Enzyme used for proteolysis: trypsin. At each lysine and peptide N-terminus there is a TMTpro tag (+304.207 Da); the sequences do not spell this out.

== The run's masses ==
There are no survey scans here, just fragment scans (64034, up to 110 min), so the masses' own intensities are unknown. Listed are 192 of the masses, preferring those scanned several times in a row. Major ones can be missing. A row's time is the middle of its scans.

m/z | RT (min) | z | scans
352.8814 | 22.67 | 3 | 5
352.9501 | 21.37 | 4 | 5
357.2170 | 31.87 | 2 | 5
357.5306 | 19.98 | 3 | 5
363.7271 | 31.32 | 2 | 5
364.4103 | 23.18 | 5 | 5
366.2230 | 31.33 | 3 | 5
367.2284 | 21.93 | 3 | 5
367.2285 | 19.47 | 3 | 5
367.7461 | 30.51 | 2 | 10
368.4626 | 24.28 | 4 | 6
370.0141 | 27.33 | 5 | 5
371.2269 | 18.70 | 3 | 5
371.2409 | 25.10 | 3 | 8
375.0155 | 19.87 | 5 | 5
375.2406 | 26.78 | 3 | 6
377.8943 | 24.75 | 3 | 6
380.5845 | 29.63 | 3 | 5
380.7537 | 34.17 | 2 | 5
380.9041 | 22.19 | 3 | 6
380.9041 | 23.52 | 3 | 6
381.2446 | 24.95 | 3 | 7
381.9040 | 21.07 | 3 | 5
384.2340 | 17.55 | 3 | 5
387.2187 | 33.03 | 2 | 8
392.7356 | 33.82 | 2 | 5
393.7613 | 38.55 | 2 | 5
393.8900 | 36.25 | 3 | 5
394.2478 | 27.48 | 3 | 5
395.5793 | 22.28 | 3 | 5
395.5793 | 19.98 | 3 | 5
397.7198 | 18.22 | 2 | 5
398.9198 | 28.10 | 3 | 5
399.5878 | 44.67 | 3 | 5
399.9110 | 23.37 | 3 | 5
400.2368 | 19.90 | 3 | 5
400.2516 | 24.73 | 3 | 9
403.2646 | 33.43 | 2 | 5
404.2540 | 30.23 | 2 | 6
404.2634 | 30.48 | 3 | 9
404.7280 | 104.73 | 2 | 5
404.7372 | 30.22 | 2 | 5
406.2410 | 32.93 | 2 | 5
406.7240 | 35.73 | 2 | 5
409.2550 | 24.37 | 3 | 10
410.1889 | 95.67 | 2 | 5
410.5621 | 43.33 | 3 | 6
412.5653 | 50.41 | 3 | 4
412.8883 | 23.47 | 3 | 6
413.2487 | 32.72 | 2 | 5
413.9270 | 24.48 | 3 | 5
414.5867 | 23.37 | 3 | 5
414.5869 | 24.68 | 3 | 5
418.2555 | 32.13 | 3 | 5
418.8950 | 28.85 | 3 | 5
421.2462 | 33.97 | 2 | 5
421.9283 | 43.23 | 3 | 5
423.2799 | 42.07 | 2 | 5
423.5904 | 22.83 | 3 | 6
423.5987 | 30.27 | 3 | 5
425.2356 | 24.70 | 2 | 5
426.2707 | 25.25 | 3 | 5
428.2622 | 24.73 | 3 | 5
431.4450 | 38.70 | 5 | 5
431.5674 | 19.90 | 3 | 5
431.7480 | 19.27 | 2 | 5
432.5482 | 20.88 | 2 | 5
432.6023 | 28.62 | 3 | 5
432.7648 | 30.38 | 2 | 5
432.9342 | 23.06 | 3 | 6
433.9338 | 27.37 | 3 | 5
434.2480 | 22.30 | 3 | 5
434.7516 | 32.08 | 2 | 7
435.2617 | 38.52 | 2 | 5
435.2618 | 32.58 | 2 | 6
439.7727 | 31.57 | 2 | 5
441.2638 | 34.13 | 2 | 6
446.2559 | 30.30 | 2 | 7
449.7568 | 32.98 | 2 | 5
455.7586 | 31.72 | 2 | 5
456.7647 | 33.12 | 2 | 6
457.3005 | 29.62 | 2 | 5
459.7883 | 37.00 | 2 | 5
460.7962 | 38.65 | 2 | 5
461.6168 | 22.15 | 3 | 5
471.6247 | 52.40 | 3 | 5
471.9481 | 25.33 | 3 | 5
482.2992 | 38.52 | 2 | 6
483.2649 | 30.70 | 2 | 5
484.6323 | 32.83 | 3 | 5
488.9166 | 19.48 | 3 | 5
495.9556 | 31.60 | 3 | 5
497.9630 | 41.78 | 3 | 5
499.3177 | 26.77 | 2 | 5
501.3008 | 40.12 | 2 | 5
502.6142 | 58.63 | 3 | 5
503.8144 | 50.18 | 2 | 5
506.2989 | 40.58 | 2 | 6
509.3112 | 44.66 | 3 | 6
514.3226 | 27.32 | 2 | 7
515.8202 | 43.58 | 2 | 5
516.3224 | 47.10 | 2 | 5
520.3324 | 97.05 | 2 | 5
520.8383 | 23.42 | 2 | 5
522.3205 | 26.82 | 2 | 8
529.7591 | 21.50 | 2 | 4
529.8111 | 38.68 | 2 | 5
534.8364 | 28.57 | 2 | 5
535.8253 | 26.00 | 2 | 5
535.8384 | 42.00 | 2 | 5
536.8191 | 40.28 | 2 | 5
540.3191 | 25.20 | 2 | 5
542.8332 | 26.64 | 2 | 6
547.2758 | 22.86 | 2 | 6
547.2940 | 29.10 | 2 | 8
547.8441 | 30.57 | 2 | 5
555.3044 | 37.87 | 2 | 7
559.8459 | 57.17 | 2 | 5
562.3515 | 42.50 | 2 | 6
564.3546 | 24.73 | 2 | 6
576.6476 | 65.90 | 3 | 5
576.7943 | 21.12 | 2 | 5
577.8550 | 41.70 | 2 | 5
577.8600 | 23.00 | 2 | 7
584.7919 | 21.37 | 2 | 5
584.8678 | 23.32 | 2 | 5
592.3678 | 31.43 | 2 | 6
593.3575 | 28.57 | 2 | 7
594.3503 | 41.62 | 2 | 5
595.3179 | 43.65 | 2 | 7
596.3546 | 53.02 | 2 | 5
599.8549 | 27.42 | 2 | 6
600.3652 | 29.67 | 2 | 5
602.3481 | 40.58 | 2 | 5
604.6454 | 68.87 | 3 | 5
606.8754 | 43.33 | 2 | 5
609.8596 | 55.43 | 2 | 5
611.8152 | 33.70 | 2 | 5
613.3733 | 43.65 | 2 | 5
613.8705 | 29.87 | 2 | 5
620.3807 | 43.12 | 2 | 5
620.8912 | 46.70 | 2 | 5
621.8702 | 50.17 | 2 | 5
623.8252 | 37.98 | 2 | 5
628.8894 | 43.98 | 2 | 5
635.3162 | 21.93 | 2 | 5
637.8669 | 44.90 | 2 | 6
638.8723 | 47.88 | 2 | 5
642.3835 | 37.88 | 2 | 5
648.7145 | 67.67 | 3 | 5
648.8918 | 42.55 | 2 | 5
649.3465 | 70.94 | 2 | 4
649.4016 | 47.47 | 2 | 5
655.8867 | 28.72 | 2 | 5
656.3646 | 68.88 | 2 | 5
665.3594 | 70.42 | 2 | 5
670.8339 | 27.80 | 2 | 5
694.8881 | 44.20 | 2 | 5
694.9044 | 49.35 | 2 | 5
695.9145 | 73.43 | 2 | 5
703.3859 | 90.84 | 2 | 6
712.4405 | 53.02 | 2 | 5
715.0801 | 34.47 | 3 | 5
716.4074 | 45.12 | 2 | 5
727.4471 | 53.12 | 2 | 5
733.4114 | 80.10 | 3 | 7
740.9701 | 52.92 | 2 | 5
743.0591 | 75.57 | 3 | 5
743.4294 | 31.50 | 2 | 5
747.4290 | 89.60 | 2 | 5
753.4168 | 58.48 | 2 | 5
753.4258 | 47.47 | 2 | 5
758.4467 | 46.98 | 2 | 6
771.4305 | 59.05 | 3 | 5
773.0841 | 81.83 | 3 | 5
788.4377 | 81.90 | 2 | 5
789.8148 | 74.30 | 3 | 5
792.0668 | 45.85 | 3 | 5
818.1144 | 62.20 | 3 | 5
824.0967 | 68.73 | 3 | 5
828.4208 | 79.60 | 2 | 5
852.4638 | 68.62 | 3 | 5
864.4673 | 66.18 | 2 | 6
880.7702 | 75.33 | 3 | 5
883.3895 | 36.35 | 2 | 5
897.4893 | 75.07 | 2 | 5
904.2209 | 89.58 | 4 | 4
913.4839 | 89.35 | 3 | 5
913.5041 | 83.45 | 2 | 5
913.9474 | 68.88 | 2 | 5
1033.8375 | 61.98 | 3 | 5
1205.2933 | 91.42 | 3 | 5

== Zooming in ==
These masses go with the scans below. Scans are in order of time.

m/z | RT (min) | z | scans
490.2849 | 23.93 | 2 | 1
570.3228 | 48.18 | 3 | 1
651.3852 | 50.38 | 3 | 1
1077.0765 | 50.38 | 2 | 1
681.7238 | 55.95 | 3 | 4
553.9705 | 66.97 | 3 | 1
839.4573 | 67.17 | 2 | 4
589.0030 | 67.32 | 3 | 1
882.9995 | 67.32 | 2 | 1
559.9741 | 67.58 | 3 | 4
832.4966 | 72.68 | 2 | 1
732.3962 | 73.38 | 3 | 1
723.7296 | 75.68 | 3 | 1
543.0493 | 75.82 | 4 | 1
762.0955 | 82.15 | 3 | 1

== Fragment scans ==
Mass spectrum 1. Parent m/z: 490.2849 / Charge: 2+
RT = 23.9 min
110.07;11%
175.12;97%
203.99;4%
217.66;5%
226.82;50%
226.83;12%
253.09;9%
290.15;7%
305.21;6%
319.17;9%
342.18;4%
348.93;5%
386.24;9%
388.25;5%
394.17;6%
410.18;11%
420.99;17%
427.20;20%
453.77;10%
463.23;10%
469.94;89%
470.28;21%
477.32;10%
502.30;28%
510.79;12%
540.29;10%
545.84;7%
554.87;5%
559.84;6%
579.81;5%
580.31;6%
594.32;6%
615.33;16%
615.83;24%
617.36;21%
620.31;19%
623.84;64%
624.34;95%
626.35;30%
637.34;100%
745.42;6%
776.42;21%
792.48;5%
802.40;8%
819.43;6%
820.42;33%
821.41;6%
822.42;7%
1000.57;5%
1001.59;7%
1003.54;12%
Best match: not identified

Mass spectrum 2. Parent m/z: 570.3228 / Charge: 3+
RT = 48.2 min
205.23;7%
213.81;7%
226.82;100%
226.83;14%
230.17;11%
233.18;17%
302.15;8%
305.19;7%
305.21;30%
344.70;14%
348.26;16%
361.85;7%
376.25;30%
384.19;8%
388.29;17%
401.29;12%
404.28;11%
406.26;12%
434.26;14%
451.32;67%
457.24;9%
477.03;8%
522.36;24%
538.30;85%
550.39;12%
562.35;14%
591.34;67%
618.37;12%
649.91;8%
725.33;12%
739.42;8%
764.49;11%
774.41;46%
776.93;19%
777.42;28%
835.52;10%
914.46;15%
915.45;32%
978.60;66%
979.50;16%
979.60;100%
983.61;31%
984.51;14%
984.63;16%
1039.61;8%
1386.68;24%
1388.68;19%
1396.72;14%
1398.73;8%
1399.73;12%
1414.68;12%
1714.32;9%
Best match: unassigned

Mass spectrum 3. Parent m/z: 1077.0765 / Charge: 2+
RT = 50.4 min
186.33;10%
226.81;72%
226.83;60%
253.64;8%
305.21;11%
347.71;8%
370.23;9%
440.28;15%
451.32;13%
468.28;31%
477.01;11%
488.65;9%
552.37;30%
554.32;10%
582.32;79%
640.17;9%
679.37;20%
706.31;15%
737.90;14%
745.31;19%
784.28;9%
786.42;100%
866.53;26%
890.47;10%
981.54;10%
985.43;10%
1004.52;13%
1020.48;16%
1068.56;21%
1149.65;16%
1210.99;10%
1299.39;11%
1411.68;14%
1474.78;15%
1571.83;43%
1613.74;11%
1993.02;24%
Best match: YNPPNGGPADTNVTK, 99%
Fragment assignments:
tag ion	305.21
a1	440.28
y1	451.32
b1	468.28
y2	552.37
a2	554.32
b2	582.32
b3	679.37
y12++	737.90
y13++	786.42
y5	866.53
b5	890.47
y6	981.54
b7	1004.52
precursor-NH3++	1068.56
y8	1149.65
y12	1474.78
y13	1571.83

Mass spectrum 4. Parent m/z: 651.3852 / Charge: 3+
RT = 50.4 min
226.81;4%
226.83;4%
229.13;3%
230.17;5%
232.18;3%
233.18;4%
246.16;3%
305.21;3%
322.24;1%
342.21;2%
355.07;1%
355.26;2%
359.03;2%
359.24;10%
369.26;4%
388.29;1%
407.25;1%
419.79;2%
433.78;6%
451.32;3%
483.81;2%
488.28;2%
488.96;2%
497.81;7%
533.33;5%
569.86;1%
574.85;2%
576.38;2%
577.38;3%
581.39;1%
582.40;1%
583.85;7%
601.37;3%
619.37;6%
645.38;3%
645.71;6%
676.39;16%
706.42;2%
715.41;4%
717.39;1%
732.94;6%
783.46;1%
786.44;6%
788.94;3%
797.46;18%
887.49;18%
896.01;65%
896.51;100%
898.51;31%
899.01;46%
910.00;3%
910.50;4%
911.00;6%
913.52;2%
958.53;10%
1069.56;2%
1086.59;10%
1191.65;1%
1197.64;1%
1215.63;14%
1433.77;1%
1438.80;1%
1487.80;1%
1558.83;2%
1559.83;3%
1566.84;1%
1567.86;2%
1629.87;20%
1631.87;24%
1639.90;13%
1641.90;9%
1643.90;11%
Best match: KEQATANLEIAR, 99%
Fragment assignments:
y2-NH3	229.13
y2	246.16
tag ion	305.21
y3-NH3	342.21
y3	359.24
b1++	369.26
b2++	433.78
y4	488.28
b3++	497.81
b4++	533.33
b5-H2O++	574.85
b5++	583.85
y5	601.37
b6++	619.37
precursor-H2O+++	645.38
precursor-NH3+++	645.71
b7++	676.39
y6	715.41
b8++	732.94
y7	786.44
b9-NH3++	788.94
b9++	797.46
y8	887.49
y9	958.53
y10-NH3	1069.56
y10	1086.59
y11	1215.63

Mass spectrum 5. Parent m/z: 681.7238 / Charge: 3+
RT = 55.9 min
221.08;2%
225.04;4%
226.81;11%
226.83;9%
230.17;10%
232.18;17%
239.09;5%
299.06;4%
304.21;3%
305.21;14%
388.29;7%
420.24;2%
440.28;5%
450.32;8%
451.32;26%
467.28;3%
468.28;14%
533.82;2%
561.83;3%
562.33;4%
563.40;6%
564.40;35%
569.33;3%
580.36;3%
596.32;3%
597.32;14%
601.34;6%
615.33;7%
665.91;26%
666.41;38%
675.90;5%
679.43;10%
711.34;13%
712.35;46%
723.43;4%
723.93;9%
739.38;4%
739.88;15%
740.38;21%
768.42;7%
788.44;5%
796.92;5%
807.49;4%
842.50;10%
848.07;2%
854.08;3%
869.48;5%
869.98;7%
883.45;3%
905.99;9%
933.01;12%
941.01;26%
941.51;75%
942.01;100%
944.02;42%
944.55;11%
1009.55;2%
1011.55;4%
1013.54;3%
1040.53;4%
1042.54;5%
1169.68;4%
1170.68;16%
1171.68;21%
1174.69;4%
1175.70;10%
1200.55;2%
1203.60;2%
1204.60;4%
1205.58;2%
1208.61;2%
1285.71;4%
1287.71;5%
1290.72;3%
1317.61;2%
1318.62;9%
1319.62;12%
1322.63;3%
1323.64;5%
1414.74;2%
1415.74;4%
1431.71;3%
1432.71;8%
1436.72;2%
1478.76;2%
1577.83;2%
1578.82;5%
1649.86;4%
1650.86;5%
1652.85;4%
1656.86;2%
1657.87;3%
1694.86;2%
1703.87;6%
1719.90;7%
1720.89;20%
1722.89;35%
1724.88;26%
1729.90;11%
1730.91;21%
Best match: YEN[Deamidated]GKYDIK, 99%
Fragment assignments:
tag ion	305.21
a1	440.28
y1	451.32
b1	468.28
y2	564.40
a2	569.33
b2	597.32
b5++	601.34
y6++	666.41
y3	679.43
b3	712.35
y7++	723.93
b7++	740.38
int. N[Deamidated]GKY	768.42
y8++	788.44
b8++	796.92
y4	842.50

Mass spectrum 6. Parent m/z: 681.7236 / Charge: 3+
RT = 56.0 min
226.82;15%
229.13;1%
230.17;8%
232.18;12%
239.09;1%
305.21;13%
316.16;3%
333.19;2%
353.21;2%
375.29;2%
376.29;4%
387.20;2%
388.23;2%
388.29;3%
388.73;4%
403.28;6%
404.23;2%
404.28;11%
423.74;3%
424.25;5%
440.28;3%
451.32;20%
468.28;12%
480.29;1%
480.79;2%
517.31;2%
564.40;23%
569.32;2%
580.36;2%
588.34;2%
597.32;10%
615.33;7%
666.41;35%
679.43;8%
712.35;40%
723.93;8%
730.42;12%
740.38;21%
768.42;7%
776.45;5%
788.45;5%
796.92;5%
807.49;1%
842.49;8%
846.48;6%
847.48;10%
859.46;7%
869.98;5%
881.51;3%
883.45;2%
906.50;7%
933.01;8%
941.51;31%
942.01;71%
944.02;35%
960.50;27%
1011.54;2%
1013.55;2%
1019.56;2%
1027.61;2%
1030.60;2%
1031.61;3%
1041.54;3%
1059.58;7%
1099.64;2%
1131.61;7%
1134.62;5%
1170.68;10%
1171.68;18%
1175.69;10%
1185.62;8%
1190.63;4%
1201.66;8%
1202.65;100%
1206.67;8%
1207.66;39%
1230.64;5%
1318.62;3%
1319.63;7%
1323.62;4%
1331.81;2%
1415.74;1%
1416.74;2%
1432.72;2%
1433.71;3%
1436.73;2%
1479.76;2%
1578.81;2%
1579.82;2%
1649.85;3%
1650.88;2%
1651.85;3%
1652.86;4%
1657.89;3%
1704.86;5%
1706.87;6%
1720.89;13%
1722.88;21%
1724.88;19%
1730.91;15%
Same precursor as scan 5 and at about the same time. Recurring here: scan 5's b8++, y1, y2, y3, y4, y6++, y7++ and y8++.
Best match: YEN[Deamidated]GKYDIK, 99%
Fragment assignments:
tag ion	305.21
a1	440.28
y1	451.32
b1	468.28
y2	564.40
a2	569.32
b2	597.32
y6++	666.41
y3	679.43
b3	712.35
y7++	723.93
b7++	740.38
int. N[Deamidated]GKY	768.42
y8++	788.45
b8++	796.92
y4	842.49
b5	1201.66
y6	1331.81
b7	1479.76

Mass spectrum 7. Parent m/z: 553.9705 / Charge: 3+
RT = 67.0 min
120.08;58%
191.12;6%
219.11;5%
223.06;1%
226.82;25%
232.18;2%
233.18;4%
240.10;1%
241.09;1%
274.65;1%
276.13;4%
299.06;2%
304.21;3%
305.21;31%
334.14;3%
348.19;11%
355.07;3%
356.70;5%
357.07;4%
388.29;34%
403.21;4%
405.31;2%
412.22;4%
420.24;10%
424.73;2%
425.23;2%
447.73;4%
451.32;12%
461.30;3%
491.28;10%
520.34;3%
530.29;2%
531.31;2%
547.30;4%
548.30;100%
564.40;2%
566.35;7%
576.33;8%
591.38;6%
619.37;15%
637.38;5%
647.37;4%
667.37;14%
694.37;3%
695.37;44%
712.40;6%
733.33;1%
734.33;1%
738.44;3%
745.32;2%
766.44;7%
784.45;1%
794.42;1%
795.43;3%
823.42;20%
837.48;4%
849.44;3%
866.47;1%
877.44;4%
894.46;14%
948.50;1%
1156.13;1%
Best match: no confident match

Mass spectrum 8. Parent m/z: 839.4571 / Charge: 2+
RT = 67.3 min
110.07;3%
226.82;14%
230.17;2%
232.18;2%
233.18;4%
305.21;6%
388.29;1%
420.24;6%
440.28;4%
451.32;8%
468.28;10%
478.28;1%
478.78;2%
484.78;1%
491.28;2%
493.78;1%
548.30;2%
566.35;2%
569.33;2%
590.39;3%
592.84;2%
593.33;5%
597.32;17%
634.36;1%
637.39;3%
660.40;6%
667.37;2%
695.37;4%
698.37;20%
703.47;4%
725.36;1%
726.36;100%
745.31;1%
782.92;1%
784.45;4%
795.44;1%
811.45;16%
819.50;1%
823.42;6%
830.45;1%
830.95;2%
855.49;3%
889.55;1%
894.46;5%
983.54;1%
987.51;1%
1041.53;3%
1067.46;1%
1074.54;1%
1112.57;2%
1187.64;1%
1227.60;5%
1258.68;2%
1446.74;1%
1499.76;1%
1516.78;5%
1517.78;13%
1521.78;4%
Best match: DAGFQAFADK, 99%
Fragment assignments:
tag ion	305.21
b1	420.24
y1	451.32
b2	491.28
b3	548.30
y2	566.35
y3	637.39
a4	667.37
b4	695.37
y4	784.45
a5	795.44
b5	823.42
precursor-H2O++	830.45
precursor-NH3++	830.95
y5	855.49
b6	894.46
y6	983.54
b7	1041.53
b8	1112.57
y8	1187.64
b9	1227.60
y9	1258.68

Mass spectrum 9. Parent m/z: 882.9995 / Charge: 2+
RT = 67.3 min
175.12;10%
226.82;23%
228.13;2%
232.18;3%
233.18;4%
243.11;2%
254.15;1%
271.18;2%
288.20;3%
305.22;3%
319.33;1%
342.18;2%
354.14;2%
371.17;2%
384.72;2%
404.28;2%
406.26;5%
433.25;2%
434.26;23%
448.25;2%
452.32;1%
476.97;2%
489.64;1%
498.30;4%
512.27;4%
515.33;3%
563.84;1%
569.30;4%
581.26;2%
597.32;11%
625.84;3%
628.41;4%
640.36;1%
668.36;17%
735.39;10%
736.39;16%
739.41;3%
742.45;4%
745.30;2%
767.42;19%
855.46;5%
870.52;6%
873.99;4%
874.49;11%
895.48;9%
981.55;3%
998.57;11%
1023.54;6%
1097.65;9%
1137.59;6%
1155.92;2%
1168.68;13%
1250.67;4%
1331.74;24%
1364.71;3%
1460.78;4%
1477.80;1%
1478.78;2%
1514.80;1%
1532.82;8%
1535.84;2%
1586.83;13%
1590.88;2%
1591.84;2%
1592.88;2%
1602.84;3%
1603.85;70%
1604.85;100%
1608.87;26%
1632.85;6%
Best match: EYAVQQNINILR, 99%
Fragment assignments:
y1	175.12
y2-NH3	271.18
y2	288.20
tag ion	305.22
int. NIN	342.18
int. QQN	371.17
a1	406.26
b1	434.26
y4-NH3	498.30
y4	515.33
b2	597.32
y5	628.41
a3	640.36
b3	668.36
y6	742.45
b4	767.42
y7	870.52
precursor-H2O++	873.99
precursor-NH3++	874.49
b5	895.48
y8-NH3	981.55
y8	998.57
b6	1023.54
y9	1097.65
b7	1137.59
y10	1168.68
b8	1250.67
y11	1331.74
b9	1364.71
b10-NH3	1460.78
b10	1477.80
b11	1590.88

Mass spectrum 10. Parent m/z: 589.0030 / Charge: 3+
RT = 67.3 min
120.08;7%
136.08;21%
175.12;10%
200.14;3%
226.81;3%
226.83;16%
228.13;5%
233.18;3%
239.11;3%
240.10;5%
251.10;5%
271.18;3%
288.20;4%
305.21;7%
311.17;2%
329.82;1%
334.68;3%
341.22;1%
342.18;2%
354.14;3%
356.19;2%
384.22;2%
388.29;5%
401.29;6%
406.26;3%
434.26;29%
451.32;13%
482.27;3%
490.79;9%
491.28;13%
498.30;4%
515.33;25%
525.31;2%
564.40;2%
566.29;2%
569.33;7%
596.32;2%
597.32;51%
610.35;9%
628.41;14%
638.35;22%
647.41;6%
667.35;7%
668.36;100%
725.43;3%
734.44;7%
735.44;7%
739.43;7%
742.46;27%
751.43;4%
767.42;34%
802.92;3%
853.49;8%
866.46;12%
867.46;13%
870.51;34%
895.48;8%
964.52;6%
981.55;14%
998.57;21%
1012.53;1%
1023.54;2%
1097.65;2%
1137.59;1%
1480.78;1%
Same neutral mass as scan 9, in a different charge state and at about the same time. The peaks in common include scan 9's y1, y2, y4, y5, y6, y7, y8 and y9.
Best match: EYAVQQNINILR, 99%
Fragment assignments:
immonium Y	136.08
y1	175.12
int. VQ-CO	200.14
int. VQ	228.13
y2-NH3	271.18
y2	288.20
tag ion	305.21
int. INI	341.22
int. NIN	342.18
int. VQQ	356.19
y3	401.29
a1	406.26
b1	434.26
y8-NH3++	491.28
y4-NH3	498.30
y4	515.33
a2	569.33
b2	597.32
y5	628.41
b3	668.36
y6-NH3	725.43
a4	739.43
y6	742.46
b4	767.42
y7-NH3	853.49
y7	870.51
b5	895.48
y8-NH3	981.55
y8	998.57
b6	1023.54
y9	1097.65
b7	1137.59

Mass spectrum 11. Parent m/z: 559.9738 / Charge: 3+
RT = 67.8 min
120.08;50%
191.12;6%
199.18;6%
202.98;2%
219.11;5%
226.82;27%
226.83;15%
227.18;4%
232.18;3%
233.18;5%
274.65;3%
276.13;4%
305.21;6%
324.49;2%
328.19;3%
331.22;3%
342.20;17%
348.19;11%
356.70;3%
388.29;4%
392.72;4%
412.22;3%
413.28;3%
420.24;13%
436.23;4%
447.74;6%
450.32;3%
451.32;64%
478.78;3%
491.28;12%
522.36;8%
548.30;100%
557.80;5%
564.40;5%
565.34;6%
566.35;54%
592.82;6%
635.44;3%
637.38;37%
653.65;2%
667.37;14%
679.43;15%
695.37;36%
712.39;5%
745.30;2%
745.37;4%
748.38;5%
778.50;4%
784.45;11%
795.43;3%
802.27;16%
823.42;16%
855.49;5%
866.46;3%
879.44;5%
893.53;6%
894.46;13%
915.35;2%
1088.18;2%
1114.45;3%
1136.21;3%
The same neutral mass as scan 8, at another charge and at about the same time. Recurring here: scan 8's b4, b5, b6, y1, y2, y3, y4 and y5.
Best match: DAGFQAFADK, 99%
Fragment assignments:
immonium F	120.08
int. AF-CO	191.12
int. AF	219.11
int. FQ	276.13
tag ion	305.21
b1	420.24
y1	451.32
b2	491.28
b3	548.30
y2	566.35
y3	637.38
a4	667.37
b4	695.37
y4	784.45
a5	795.43
b5	823.42
y5	855.49
b6	894.46

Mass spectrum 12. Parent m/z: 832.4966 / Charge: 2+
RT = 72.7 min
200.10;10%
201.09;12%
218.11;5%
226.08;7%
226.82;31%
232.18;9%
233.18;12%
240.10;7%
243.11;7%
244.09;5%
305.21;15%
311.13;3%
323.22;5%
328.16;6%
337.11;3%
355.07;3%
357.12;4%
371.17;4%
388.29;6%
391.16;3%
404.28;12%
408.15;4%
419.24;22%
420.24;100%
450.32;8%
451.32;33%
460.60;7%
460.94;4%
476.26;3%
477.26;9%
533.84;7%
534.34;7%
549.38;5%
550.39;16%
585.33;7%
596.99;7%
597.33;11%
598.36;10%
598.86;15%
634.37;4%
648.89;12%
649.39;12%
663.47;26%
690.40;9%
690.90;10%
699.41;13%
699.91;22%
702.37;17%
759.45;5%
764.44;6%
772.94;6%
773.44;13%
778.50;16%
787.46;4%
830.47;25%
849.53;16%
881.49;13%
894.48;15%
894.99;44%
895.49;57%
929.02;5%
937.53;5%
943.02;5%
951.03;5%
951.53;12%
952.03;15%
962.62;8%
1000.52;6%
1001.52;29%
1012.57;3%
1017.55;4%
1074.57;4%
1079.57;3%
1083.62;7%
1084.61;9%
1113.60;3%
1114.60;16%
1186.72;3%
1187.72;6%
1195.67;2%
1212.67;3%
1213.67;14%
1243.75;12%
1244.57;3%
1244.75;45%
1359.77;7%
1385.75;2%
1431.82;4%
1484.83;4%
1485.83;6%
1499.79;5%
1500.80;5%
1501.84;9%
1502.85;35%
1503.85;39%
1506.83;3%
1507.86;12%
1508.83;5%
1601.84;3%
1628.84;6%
Best match: N[Deamidated]GPQLADLVK, 99%
Fragment assignments:
tag ion	305.21
b1	420.24
y1	451.32
b2	477.26
y2	550.39
y3	663.47
b4	702.37
y4	778.50
y5	849.53
y6	962.62
b7	1001.52
b8	1114.60
y8	1187.72
b9-H2O	1195.67
b9	1213.67
y9	1244.75

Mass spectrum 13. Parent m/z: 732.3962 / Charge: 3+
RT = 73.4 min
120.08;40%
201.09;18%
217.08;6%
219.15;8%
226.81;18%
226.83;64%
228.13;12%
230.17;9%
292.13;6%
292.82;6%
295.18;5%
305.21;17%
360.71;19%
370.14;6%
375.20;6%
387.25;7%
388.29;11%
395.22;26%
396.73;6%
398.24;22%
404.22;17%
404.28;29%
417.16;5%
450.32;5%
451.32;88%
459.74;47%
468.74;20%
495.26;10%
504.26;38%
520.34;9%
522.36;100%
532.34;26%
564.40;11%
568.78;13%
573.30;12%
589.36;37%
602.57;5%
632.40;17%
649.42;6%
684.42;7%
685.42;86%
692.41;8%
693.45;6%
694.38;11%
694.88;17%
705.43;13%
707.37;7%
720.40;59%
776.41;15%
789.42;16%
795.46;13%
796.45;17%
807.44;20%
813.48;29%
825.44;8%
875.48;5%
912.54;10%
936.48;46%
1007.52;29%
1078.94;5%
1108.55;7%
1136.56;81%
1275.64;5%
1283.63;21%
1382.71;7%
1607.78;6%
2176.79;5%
Best match: VQGMSEAEFVQYAK, 99%
Fragment assignments:
immonium F	120.08
int. EA	201.09
int. SE	217.08
int. VQ	228.13
int. QY	292.13
tag ion	305.21
int. FVQ	375.20
b1	404.28
int. SEAE	417.16
y1	451.32
y2	522.36
b2	532.34
b3	589.36
y3	685.42
a4	692.41
y9++	694.88
b4	720.40
b5-H2O	789.42
y4-H2O	795.46
y4-NH3	796.45
b5	807.44
y4	813.48
y5	912.54
b6	936.48
b7	1007.52
b8	1136.56
b9	1283.63
b10	1382.71

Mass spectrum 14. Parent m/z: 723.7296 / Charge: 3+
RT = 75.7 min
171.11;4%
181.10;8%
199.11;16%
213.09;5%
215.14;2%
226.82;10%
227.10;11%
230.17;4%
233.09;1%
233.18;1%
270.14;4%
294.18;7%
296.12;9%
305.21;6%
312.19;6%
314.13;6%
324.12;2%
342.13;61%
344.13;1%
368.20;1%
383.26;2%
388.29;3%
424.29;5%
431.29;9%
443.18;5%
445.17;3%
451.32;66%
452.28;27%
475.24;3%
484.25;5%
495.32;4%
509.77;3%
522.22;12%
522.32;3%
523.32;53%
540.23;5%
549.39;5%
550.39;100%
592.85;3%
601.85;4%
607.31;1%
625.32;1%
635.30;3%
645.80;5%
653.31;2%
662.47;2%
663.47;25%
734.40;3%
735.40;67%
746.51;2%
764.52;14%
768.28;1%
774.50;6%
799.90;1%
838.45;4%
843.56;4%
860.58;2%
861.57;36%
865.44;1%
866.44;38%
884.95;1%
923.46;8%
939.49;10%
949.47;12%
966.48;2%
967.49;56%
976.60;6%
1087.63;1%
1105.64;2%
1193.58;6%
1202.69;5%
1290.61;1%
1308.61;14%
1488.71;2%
Best match: FAPDMTPEDPTIVK, 99%
Fragment assignments:
int. TP-CO	171.11
int. TP-H2O	181.10
int. TP	199.11
int. PD	213.09
int. TI	215.14
int. PE	227.10
int. MT	233.09
int. PTI-H2O	294.18
int. DPT-H2O	296.12
tag ion	305.21
int. PTI	312.19
int. DPT	314.13
int. PED-H2O	324.12
int. PED	342.13
int. PDM	344.13
a1	424.29
y5++	431.29
int. TPED	443.18
int. PDMT	445.17
y1	451.32
b1	452.28
a2	495.32
b2	523.32
int. PEDPT	540.23
y2	550.39
y8-H2O++	592.85
y8++	601.85
int. PEDPTI	653.31
y3	663.47
b4	735.40
y4-H2O	746.51
y4	764.52
a5	838.45
y5-H2O	843.56
y5	861.57
b5	866.44
a6	939.49
b6-H2O	949.47
b6	967.49
y6	976.60
y7-H2O	1087.63
y7	1105.64
b8	1193.58
y8	1202.69
b9-H2O	1290.61
b9	1308.61
b11-H2O	1488.71

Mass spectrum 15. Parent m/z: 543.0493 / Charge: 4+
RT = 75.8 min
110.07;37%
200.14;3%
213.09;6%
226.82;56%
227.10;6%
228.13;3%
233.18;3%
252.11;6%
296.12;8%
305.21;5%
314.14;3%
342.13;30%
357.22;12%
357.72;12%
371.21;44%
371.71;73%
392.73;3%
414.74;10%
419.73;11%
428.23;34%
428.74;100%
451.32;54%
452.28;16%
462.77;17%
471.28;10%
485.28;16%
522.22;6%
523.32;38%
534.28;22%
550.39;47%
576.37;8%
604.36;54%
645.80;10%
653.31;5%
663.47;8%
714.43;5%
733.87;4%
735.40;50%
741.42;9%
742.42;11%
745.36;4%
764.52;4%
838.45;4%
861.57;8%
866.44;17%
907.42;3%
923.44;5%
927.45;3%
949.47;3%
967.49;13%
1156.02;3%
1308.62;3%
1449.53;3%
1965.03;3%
The same neutral mass as scan 14, at another charge and at about the same time. Recurring here: scan 14's b5, b6, b9, y1, y2, y3, y4 and y5.
Best match: FAPDMTPEDPTIVK, 99%
Fragment assignments:
int. DPT-H2O	296.12
tag ion	305.21
int. DPT	314.14
int. PED	342.13
y1	451.32
b1	452.28
b2	523.32
y2	550.39
int. PEDPTI	653.31
y3	663.47
b4	735.40
y4	764.52
a5	838.45
y5	861.57
b5	866.44
b6	967.49
b9	1308.62

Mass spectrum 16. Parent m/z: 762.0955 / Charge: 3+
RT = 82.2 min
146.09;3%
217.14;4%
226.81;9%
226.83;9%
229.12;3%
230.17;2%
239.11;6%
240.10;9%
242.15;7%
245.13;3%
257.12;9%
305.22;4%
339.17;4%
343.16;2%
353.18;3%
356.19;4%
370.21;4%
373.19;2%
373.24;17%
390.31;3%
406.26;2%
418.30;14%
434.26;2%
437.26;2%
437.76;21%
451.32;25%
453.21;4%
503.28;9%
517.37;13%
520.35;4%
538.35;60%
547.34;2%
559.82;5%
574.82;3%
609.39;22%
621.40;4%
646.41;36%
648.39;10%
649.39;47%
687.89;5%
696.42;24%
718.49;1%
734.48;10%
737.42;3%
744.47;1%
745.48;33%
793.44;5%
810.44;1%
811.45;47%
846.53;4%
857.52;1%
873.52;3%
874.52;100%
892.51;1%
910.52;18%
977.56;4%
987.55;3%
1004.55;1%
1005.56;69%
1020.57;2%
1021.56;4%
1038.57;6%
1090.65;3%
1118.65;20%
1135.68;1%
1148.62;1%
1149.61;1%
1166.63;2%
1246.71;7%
Best match: IVEVEMIQQVDSASK, 99%
Fragment assignments:
int. MI-CO	217.14
int. VE	229.12
int. IQ	242.15
int. MI	245.13
int. QQ	257.12
tag ion	305.22
int. QVD	343.16
int. QQV	356.19
int. IQQ	370.21
int. MIQ	373.19
a1	390.31
b1	418.30
y1	451.32
b2	517.37
y2-H2O	520.35
y2	538.35
y8-H2O++	574.82
y3	609.39
b3	646.41
y4	696.42
b4	745.48
y5-H2O	793.44
y5	811.45
a5	846.53
b5	874.52
y6-H2O	892.51
y6	910.52
a6	977.56
b6-H2O	987.55
b6	1005.56
y7-H2O	1020.57
y7-NH3	1021.56
y7	1038.57
a7	1090.65
b7	1118.65
y8-H2O	1148.62
y8-NH3	1149.61
y8	1166.63
b8	1246.71

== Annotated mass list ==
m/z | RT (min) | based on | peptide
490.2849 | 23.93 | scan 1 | unknown
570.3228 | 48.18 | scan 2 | unknown
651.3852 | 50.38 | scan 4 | KEQATANLEIAR
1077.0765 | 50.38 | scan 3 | YNPPNGGPADTNVTK
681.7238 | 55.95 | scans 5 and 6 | YEN[Deamidated]GKYDIK
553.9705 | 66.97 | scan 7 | unknown
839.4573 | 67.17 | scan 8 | DAGFQAFADK
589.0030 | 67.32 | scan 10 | EYAVQQNINILR
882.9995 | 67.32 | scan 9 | EYAVQQNINILR
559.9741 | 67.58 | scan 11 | DAGFQAFADK
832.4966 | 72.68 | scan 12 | N[Deamidated]GPQLADLVK
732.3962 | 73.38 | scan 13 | VQGMSEAEFVQYAK
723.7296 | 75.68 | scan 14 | FAPDMTPEDPTIVK
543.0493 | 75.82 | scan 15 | FAPDMTPEDPTIVK
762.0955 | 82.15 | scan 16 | IVEVEMIQQVDSASK